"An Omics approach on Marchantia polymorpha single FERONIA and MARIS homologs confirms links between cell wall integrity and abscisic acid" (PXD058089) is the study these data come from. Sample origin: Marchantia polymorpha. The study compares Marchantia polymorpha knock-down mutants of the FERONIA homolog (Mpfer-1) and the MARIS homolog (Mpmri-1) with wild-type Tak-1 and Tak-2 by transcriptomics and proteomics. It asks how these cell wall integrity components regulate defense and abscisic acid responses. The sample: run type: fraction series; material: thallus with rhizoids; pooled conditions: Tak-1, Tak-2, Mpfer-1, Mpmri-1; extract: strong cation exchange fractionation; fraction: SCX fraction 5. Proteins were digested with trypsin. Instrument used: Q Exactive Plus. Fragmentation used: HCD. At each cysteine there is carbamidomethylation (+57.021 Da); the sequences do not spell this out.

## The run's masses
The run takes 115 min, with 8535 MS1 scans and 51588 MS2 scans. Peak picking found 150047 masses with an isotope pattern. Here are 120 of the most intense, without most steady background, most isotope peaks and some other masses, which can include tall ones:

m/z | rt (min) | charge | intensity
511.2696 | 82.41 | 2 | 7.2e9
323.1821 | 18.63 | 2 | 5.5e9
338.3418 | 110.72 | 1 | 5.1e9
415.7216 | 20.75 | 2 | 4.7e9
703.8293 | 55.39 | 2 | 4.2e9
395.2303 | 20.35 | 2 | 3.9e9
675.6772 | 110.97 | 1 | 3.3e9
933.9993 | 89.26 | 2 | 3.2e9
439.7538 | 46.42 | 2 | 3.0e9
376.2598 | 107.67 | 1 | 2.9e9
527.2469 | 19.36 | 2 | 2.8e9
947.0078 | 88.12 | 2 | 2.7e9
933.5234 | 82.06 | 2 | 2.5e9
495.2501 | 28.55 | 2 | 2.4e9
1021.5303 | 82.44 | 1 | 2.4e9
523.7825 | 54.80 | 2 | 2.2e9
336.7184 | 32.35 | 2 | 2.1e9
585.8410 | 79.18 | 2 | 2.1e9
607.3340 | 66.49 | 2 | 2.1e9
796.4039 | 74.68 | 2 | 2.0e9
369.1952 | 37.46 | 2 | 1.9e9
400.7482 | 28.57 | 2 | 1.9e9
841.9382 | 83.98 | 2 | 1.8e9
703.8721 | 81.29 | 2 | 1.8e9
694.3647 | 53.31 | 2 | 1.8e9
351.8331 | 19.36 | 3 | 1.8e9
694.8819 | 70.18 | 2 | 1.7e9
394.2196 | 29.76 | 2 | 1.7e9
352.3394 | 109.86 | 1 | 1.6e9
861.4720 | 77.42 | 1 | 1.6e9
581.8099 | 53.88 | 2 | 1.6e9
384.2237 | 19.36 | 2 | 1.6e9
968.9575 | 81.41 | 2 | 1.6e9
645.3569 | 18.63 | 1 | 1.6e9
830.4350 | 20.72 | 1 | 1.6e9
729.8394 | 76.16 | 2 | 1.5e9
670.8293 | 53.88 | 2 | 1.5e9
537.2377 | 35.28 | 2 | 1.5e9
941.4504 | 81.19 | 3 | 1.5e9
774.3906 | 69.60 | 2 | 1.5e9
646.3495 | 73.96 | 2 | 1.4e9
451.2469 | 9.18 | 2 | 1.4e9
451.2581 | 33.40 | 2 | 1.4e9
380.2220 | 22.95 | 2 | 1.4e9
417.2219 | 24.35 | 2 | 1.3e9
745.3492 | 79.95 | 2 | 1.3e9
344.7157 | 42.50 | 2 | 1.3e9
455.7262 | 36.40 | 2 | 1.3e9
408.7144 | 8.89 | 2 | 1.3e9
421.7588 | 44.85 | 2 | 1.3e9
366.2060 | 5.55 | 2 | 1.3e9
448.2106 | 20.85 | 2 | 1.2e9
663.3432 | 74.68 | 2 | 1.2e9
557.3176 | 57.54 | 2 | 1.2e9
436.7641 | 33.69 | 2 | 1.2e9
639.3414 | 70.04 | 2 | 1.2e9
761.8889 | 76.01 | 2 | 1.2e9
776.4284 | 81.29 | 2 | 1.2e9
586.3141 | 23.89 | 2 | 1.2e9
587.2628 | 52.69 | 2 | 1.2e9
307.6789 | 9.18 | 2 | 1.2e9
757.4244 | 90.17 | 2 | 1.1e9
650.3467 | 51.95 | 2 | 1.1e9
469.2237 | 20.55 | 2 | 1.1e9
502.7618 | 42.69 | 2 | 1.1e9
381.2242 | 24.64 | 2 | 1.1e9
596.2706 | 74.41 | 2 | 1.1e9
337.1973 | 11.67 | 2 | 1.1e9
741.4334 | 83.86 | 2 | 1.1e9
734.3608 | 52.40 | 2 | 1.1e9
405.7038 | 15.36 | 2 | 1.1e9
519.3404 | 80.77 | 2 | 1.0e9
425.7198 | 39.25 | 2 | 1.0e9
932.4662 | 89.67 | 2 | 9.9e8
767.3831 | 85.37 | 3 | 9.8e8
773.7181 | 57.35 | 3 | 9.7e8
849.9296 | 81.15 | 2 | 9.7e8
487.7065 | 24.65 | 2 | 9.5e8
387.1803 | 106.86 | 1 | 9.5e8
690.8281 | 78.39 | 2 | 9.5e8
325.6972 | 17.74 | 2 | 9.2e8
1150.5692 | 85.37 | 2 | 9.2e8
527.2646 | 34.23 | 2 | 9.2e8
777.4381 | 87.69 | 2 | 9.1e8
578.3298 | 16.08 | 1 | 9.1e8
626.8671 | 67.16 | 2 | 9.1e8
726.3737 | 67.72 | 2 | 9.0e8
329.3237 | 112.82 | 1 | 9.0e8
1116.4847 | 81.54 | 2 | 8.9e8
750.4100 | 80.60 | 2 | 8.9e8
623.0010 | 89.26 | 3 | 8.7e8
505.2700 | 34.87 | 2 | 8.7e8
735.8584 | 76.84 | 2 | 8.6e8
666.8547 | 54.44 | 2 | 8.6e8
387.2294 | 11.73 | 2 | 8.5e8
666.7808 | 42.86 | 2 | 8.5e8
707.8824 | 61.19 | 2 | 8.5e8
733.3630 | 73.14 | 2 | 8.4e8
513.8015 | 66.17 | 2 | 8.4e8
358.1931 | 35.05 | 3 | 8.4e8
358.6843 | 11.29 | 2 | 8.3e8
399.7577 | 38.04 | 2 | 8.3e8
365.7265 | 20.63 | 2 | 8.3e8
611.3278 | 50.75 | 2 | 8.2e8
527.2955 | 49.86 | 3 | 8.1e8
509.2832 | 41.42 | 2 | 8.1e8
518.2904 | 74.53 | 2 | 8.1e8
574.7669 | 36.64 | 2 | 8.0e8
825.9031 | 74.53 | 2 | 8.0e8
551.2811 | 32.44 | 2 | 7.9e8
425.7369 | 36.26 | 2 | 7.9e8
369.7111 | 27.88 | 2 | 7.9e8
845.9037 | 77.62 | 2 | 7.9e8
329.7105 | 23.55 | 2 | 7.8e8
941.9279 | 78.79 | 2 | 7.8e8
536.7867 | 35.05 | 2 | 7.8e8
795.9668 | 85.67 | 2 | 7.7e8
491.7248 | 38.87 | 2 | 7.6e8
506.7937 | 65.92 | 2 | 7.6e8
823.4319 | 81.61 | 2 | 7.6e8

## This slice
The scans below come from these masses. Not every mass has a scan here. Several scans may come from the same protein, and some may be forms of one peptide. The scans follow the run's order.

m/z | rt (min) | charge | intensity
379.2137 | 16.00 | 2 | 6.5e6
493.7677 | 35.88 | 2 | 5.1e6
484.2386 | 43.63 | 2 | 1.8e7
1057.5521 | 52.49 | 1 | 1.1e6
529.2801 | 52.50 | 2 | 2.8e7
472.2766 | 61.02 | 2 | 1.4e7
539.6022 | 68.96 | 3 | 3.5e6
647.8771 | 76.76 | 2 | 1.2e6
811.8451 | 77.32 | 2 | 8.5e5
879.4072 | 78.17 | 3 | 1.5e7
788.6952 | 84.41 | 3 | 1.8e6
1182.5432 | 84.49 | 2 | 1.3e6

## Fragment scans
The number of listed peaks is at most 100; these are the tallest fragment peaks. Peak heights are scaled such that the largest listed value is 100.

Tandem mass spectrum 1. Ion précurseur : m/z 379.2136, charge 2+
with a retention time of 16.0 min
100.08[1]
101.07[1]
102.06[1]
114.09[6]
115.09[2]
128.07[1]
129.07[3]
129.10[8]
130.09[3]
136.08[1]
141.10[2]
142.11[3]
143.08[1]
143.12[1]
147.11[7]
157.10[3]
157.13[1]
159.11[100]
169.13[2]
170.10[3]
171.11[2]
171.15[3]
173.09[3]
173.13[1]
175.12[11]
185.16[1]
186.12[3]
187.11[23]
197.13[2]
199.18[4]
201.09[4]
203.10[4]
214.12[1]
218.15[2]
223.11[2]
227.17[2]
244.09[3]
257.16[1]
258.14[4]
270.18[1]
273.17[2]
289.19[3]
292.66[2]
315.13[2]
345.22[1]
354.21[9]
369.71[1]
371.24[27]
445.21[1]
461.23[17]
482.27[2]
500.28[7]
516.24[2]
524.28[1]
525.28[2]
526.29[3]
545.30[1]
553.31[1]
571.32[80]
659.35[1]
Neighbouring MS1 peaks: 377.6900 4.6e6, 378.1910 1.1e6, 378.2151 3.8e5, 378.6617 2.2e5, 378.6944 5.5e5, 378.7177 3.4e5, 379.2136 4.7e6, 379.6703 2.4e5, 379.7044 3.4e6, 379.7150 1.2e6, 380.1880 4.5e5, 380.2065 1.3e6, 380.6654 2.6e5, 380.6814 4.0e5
Rank 1: SVAEPVR
Probability correct: 95%
Protein: NADH:ubiquinone reductase (non-electrogenic) (AXG93_4031s1450, A0A176WFG8)
Peak identities:
102.06: imm E
143.12: int(VA-CO)
159.11: a2
169.13: int(PV-CO)
171.11: int(VA)
173.09: int(AE-CO)
175.12: y1
187.11: b2
197.13: int(PV)
201.09: int(AE)
257.16: y2-NH3
258.14: b3
354.21: y3-NH3
371.24: y3
482.27: y4-H2O
500.28: y4
553.31: y5-H2O
571.32: y5

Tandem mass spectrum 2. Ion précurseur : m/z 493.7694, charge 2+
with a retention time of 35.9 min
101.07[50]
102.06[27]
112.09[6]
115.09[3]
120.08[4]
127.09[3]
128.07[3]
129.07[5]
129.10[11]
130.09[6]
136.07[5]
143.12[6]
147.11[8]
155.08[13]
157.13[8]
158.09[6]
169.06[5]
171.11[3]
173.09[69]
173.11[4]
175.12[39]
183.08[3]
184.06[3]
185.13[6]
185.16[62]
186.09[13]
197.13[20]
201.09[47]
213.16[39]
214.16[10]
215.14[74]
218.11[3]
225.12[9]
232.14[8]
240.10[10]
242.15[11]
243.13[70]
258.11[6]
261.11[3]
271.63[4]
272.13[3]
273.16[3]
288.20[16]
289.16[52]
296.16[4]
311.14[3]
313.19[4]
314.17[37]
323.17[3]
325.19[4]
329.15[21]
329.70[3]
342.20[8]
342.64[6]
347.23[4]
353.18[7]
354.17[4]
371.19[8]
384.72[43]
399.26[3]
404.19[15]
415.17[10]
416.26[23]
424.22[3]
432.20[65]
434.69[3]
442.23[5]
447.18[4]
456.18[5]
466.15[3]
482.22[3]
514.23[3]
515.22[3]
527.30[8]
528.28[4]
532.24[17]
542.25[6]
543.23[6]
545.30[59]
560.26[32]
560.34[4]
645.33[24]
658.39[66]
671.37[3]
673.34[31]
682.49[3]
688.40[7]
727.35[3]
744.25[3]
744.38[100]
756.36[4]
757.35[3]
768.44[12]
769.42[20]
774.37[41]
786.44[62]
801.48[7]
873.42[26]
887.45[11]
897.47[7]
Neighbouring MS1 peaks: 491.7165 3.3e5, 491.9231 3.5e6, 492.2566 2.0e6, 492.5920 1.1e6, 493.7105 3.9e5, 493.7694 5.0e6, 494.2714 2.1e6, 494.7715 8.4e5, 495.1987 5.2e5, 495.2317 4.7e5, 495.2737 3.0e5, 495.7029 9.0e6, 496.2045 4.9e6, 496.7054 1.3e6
Rank 1: AEQLEQLR
Probability correct: 99%
Protein: inositol-3-phosphate synthase (Mp_4g22450, A0AAF6BCM7)
Peak identities:
101.07: imm Q
102.06: imm E
112.09: imm R-NH3
158.09: y1-NH3
173.09: a2
175.12: y1
183.08: b2-H2O
201.09: b2
273.16: y4²⁺
288.20: y2
311.14: b3-H2O
329.15: b3
329.70: y5²⁺
353.18: int(EQL-H2O)
371.19: int(EQL)
384.72: y6-H2O²⁺
416.26: y3
424.22: b4-H2O
442.23: b4
527.30: y4-H2O
528.28: y4-NH3
545.30: y4
658.39: y5
768.44: y6-H2O
769.42: y6-NH3
786.44: y6
897.47: y7-H2O

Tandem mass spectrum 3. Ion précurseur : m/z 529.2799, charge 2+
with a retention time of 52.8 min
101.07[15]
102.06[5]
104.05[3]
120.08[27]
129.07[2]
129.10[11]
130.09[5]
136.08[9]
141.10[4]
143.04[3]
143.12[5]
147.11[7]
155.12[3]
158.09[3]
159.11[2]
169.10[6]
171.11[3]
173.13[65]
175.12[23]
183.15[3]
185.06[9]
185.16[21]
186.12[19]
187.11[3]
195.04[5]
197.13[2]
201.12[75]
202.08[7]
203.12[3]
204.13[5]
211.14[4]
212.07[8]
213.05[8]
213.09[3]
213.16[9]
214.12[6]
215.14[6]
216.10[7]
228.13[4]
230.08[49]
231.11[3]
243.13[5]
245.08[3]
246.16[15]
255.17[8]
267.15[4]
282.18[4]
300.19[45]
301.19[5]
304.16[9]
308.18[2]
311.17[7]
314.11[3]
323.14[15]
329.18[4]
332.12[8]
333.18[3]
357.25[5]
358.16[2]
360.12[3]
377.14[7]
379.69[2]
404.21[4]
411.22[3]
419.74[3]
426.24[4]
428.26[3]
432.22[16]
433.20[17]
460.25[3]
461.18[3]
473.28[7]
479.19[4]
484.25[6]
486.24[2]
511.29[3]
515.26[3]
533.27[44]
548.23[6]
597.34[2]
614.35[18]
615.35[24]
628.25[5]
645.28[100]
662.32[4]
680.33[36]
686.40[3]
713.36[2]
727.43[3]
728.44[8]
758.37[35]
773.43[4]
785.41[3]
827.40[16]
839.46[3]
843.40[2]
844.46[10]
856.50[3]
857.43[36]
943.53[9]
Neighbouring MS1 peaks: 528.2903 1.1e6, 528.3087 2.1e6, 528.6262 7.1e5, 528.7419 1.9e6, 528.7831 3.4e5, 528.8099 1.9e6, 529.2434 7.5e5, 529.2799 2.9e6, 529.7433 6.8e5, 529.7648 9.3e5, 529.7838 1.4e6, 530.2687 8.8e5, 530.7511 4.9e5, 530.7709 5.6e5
Rank 1: SLVIPDEER
Probability correct: 99%
Protein: EthD domain-containing protein (Mp_1g08330, A0AAF6AMW8)
Peak identities:
102.06: imm E
158.09: y1-NH3
173.13: a2
175.12: y1
183.15: int(IP-CO)
185.16: int(LV-CO)
201.12: b2
211.14: int(IP)
213.09: int(PD)
213.16: int(LV)
245.08: int(DE)
282.18: b3-H2O
300.19: b3
304.16: y2
323.14: y5²⁺
379.69: y6²⁺
433.20: y3
548.23: y4
628.25: y5-NH3
645.28: y5
758.37: y6
857.43: y7
Likely also present: ISQLPLAEGK/2 at m/z 528.31, with y1 147.11, y2 204.13, b3 329.18, y3 333.18, y4 404.21, y6 614.35, y7 727.43

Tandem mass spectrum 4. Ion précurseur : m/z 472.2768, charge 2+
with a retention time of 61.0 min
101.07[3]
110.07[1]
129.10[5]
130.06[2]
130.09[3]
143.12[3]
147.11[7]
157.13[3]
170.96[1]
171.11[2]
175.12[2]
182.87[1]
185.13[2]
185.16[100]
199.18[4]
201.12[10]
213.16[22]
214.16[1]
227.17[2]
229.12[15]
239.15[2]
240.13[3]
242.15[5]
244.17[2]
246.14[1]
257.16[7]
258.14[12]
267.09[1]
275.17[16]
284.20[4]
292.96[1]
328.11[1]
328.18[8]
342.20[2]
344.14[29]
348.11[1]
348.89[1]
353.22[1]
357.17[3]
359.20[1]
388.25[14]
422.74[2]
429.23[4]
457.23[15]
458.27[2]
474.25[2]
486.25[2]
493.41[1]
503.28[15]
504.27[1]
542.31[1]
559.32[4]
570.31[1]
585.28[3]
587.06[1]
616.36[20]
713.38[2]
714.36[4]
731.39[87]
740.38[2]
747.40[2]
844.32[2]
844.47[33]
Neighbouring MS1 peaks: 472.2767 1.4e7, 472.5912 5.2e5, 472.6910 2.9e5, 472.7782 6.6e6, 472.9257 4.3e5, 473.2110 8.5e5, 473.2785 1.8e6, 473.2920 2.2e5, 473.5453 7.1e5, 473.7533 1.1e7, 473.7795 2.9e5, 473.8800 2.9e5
Rank 1: VLDIDLQK
Probability correct: 99%
Protein: inositol-3-phosphate synthase (Mp_4g22450, A0AAF6BCM7)
Peak identities:
101.07: imm Q
129.10: y1-H2O
130.09: y1-NH3
147.11: y1
185.16: a2
201.12: int(LD-CO)
213.16: b2
214.16: b2 M+1
229.12: int(LD)
242.15: int(LQ)
257.16: y2-H2O
258.14: y2-NH3
275.17: y2
328.18: b3
344.14: int(DID)
357.17: int(DLQ)
388.25: y3
422.74: y7²⁺
457.23: int(LDID)
486.25: y4-NH3
503.28: y4
616.36: y5
713.38: y6-H2O
714.36: y6-NH3
731.39: y6
844.47: y7

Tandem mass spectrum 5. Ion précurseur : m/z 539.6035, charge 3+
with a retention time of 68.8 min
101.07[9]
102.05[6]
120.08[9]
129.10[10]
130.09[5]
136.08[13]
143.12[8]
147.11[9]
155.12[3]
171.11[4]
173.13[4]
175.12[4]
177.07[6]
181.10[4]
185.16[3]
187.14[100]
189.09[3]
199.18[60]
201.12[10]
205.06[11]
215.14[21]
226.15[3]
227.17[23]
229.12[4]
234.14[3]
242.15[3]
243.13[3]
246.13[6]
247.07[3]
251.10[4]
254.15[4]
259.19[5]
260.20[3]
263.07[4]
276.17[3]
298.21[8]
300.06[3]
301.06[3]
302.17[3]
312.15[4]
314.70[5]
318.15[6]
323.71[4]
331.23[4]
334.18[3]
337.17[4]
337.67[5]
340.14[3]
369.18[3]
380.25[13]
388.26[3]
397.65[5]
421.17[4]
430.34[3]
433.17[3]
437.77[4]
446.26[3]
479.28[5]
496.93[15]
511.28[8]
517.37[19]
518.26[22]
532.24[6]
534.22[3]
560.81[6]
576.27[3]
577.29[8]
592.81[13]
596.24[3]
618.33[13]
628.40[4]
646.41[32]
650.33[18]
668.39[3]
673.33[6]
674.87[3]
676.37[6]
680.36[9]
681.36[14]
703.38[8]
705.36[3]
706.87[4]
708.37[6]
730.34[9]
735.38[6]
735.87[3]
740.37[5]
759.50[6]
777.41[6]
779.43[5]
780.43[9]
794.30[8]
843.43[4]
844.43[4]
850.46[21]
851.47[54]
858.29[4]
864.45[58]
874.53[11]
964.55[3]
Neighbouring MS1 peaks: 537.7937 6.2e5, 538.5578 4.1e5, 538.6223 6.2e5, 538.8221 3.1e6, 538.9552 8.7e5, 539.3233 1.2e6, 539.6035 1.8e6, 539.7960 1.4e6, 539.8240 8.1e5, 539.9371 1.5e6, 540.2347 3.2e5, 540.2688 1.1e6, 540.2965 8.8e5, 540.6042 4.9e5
Rank 1: not identified
Several fragments fit a peptide of similar m/z: LIAVYEQLK/2 at m/z 538.82, with y1 147.11, b2 227.17, y2 260.20, b3 298.21, y3 388.26, y5 680.36, y6 779.43, y7 850.46

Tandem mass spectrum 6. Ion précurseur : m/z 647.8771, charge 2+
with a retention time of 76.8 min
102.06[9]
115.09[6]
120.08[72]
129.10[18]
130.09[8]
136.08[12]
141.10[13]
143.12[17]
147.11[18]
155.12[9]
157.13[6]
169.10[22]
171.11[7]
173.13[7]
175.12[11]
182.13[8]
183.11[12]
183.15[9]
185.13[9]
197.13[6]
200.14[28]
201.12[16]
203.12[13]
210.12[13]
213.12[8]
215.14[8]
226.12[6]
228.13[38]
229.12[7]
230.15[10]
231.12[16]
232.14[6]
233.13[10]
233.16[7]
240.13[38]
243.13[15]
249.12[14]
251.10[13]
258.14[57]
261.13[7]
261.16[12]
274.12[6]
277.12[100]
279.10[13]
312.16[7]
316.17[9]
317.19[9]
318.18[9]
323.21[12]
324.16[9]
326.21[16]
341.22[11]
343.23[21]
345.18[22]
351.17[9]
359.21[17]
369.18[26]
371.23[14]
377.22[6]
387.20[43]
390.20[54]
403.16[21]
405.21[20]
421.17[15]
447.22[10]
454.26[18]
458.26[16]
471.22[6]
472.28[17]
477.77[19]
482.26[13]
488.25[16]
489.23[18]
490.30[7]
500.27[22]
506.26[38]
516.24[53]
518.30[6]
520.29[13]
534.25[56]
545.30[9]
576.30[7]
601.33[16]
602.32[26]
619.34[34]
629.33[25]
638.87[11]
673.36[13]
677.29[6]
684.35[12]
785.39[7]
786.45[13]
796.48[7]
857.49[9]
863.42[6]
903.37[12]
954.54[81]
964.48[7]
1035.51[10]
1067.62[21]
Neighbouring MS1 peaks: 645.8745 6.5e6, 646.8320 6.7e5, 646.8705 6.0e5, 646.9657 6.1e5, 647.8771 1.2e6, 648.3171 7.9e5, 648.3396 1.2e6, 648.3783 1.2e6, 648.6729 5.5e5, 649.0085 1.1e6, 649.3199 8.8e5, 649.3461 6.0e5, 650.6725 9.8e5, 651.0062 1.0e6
Rank 1: QVLPALAQVAER
Probability correct: 95%
Protein: NADH:ubiquinone reductase (non-electrogenic) (AXG93_4031s1450, A0A176WFG8)
Peak identities:
102.06: imm E
175.12: y1
200.14: a2
210.12: b2-H2O
228.13: b2
323.21: b3-H2O
341.22: b3
477.77: y9²⁺
602.32: y5
638.87: p-H2O²⁺
673.36: y6
786.45: y7
857.49: y8
954.54: y9
1067.62: y10

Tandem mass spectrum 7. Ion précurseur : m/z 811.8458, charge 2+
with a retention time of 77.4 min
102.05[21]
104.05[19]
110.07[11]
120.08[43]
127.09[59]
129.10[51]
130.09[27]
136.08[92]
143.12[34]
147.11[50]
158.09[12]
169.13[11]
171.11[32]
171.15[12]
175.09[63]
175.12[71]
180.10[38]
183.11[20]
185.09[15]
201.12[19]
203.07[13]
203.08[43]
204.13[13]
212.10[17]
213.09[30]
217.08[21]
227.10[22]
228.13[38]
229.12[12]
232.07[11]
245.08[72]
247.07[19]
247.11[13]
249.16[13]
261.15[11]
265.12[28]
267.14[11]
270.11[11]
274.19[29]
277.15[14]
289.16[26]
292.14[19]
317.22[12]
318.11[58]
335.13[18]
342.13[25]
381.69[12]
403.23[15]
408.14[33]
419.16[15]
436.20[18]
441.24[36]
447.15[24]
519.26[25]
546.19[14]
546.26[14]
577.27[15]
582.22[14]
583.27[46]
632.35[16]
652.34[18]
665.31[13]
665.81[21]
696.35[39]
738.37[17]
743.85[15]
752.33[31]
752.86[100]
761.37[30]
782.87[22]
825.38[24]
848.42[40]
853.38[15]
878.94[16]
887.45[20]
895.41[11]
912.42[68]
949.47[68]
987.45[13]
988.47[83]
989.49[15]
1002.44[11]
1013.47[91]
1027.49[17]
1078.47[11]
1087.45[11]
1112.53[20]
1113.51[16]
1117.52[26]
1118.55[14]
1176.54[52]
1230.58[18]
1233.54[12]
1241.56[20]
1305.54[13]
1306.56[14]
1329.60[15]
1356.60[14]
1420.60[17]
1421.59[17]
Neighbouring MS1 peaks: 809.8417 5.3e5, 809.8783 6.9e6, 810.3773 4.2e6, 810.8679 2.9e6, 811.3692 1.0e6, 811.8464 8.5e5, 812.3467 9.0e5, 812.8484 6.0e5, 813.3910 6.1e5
Rank 1: AMDEYTSEIFM[Oxidation]GGR
Probability correct: 99%
Protein: inositol-3-phosphate synthase (Mp_4g22450, A0AAF6BCM7)
Peak identities:
102.05: imm E
104.05: imm M
120.08: imm F
136.08: imm Y
158.09: y1-NH3
175.09: a2
175.12: y1
203.08: b2
289.16: y3
318.11: b3
408.14: int(DEY)
419.16: a4
436.20: y4
447.15: b4
519.26: y5-CH4SO
583.27: y5
632.35: y6-CH4SO
696.35: y6
825.38: y7
848.42: y8-CH4SO
912.42: y8
949.47: y9-CH4SO
1013.47: y9
1176.54: y10
1356.60: y12-CH4SO
1420.60: y12

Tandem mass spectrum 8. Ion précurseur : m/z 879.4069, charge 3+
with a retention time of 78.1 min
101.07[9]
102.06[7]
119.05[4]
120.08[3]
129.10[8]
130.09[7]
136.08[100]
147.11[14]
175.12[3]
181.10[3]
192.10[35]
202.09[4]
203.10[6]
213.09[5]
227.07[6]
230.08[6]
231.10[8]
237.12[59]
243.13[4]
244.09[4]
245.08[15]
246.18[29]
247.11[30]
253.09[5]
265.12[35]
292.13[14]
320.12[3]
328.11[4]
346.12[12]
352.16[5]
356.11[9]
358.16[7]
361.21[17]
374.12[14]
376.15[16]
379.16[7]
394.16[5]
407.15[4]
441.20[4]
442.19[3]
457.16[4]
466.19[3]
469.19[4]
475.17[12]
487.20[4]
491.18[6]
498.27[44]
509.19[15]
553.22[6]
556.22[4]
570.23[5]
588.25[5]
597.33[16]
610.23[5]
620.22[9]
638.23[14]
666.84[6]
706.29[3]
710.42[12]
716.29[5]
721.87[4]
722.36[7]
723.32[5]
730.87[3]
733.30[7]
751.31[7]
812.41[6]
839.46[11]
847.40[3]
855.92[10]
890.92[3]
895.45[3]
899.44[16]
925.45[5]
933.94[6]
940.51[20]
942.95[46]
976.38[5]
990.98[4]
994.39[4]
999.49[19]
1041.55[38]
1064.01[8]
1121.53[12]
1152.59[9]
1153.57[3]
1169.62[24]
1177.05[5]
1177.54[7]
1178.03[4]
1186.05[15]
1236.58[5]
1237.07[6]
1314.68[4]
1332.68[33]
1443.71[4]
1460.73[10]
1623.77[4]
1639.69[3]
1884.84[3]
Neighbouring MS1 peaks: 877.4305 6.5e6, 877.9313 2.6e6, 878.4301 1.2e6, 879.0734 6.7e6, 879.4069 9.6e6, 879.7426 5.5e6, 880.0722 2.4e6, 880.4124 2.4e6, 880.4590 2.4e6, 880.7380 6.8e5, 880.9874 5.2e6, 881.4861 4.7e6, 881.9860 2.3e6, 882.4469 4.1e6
Rank 1: YTEDEISSSYQYQTTELVHDVK with an M+1 precursor
Probability correct: 99%
Protein: inositol-3-phosphate synthase (Mp_4g22450, A0AAF6BCM7)
Peak identities:
101.07: imm Q
102.06: imm E
129.10: y1-H2O
130.09: y1-NH3
136.08: imm Y
147.11: y1
203.10: int(TT)
213.09: int(TE-H2O)
227.07: int(ED-H2O)
231.10: int(TE)
237.12: a2
243.13: int(EI)
245.08: int(ED)
246.18: y2
247.11: b2-H2O
253.09: int(HD)
265.12: b2
292.13: int(YQ)
328.11: int(TED-H2O)
346.12: int(TED)
352.16: int(VHD)
356.11: int(EDE-H2O)
358.16: int(DEI)
361.21: y3
374.12: int(EDE)
376.15: b3-H2O
379.16: int(SYQ)
394.16: b3
466.19: int(SSYQ)
475.17: int(TEDE)
487.20: int(EDEI)
491.18: b4-H2O
498.27: y4
509.19: b4
597.33: y5
620.22: b5-H2O
638.23: b5
666.84: y11²⁺
710.42: y6
721.87: y12-H2O²⁺
722.36: y12-NH3²⁺
723.32: a6
730.87: y12²⁺
733.30: b6-H2O
751.31: b6
812.41: y13²⁺
839.46: y7
847.40: y14-NH3²⁺
855.92: y14²⁺
890.92: y15-NH3²⁺
899.44: y15²⁺
933.94: y16-H2O²⁺
940.51: y8
942.95: y16²⁺
990.98: y17-NH3²⁺
994.39: b9-H2O
999.49: y17²⁺
1041.55: y9
1064.01: y18²⁺
1121.53: y19²⁺
1152.59: y10-NH3
1169.62: y10
1177.05: y20-H2O²⁺
1177.54: y20-NH3²⁺
1186.05: y20²⁺
1236.58: y21²⁺
1314.68: y11-H2O
1332.68: y11
1443.71: y12-NH3
1460.73: y12

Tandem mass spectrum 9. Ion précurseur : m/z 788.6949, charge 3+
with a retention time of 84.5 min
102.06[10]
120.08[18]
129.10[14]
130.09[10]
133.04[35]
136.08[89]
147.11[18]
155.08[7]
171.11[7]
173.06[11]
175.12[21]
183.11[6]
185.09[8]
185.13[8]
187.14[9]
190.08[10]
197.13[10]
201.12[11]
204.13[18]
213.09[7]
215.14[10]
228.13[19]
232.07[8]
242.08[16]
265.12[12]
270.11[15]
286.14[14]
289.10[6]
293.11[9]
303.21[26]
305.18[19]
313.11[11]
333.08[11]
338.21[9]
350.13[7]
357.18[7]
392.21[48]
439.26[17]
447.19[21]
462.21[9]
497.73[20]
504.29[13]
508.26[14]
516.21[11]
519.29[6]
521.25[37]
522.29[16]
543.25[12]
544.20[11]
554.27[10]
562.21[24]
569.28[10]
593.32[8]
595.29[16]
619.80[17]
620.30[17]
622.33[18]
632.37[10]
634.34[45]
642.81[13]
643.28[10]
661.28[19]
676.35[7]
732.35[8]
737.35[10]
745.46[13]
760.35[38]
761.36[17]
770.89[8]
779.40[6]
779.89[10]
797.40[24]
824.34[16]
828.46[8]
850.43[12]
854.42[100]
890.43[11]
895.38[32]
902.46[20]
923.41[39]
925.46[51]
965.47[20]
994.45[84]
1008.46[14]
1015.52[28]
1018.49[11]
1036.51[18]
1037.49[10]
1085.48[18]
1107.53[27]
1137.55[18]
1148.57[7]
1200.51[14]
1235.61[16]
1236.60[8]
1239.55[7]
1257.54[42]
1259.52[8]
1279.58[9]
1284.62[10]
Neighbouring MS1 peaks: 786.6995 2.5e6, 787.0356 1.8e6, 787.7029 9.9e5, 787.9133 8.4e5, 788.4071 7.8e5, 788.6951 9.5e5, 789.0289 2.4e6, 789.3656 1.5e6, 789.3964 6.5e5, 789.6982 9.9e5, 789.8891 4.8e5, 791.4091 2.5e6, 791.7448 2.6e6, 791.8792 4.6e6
Rank 1: VPGYEDVYAIGDCAGYLESTGK
Probability correct: 99%
Protein: NADH:ubiquinone reductase (non-electrogenic) (AXG93_4031s1450, A0A176WFG8)
Peak identities:
102.06: imm E
129.10: y1-H2O
130.09: y1-NH3
133.04: imm C(cam)
136.08: imm Y
147.11: y1
155.08: int(PG)
171.11: int(IG)
173.06: int(GD)
185.13: int(AI)
197.13: b2
204.13: y2
232.07: int(CA)
265.12: int(YE-CO)
286.14: int(IGD)
289.10: int(CAG)
293.11: int(YE)
305.18: y3
333.08: int(GDC)
350.13: int(GYE)
357.18: int(AIGD)
392.21: y4
447.19: int(PGYE)
521.25: y5
543.25: y10²⁺
562.21: int(PGYED)
634.34: y6
661.28: b6
732.35: a7
760.35: b7
779.40: y7-H2O
797.40: y7
854.42: y8
923.41: b8
925.46: y9
994.45: b9
1085.48: y10
1107.53: b10
1200.51: y11
1257.54: y12
1279.58: b12

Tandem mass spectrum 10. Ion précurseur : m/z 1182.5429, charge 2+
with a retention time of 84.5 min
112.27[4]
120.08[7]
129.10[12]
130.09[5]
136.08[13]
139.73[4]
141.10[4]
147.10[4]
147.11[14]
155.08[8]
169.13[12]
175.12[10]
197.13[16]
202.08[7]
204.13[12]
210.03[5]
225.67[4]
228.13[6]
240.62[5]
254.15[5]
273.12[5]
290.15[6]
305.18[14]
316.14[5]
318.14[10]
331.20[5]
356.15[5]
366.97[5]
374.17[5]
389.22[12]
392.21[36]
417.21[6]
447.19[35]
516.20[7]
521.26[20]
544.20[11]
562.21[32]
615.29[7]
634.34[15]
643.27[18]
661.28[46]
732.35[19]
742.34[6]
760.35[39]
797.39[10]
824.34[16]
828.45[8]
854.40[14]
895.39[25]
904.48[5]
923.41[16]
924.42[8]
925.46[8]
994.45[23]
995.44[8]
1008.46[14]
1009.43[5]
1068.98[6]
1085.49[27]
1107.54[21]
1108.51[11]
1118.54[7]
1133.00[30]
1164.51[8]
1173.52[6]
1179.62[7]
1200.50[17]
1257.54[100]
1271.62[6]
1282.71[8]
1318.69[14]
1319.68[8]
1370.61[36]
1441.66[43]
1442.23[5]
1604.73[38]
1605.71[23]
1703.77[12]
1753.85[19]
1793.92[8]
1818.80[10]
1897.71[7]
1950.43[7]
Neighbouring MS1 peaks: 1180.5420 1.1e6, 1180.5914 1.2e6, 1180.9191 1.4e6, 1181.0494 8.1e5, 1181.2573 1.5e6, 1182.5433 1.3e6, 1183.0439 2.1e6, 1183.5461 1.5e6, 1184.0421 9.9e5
Same neutral mass as scan 9, in a different charge state and at about the same time. Shared peaks include that scan's y4, y5, y6, y7, y9, y10, y11 and y12.
Rank 1: VPGYEDVYAIGDCAGYLESTGK
Probability correct: 99%
Protein: NADH:ubiquinone reductase (non-electrogenic) (AXG93_4031s1450, A0A176WFG8)
Peak identities:
129.10: y1-H2O
130.09: y1-NH3
136.08: imm Y
147.11: y1
155.08: int(PG)
169.13: a2
197.13: b2
204.13: y2
254.15: b3
305.18: y3
318.14: int(PGY)
389.22: a4
392.21: y4
417.21: b4
447.19: int(PGYE)
521.26: y5
562.21: int(PGYED)
634.34: y6
643.27: b6-H2O
661.28: b6
742.34: b7-H2O
760.35: b7
797.39: y7
923.41: b8
925.46: y9
994.45: b9
1085.49: y10
1107.54: b10
1133.00: y21²⁺
1173.52: p-H2O²⁺
1200.50: y11
1257.54: y12
1370.61: y13
1441.66: y14
1604.73: y15
1703.77: y16
1818.80: y17

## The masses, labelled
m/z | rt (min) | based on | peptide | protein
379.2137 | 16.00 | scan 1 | SVAEPVR | NADH:ubiquinone reductase (non-electrogenic) (A0A176WFG8)
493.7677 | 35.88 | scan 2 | AEQLEQLR | inositol-3-phosphate synthase (A0AAF6BCM7)
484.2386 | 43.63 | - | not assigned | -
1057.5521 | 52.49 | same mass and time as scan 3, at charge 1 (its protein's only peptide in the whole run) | SLVIPDEER | EthD domain-containing protein (A0AAF6AMW8) (rests on one peptide)
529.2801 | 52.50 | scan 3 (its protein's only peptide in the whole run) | SLVIPDEER | EthD domain-containing protein (A0AAF6AMW8) (rests on one peptide)
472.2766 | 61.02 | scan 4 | VLDIDLQK | inositol-3-phosphate synthase (A0AAF6BCM7)
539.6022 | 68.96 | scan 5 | not assigned | -
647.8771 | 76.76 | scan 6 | QVLPALAQVAER | NADH:ubiquinone reductase (non-electrogenic) (A0A176WFG8)
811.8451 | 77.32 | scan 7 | AMDEYTSEIFM[Oxidation]GGR | inositol-3-phosphate synthase (A0AAF6BCM7)
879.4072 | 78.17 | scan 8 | YTEDEISSSYQYQTTELVHDVK with an M+1 precursor | inositol-3-phosphate synthase (A0AAF6BCM7)
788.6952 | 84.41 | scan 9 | VPGYEDVYAIGDCAGYLESTGK | NADH:ubiquinone reductase (non-electrogenic) (A0A176WFG8)
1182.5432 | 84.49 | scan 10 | VPGYEDVYAIGDCAGYLESTGK | NADH:ubiquinone reductase (non-electrogenic) (A0A176WFG8)

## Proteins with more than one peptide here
- Scans 1, 6, 9 and 10: 3 peptides of NADH:ubiquinone reductase (non-electrogenic) (AXG93_4031s1450, A0A176WFG8). These scans cover residues 264-270 and 511-544 of its 651 residues.
- Scans 2, 4, 7 and 8: 4 peptides of inositol-3-phosphate synthase (Mp_4g22450, A0AAF6BCM7). These scans cover residues 130-151, 273-280, 318-325 and 513-526 of its 625 residues.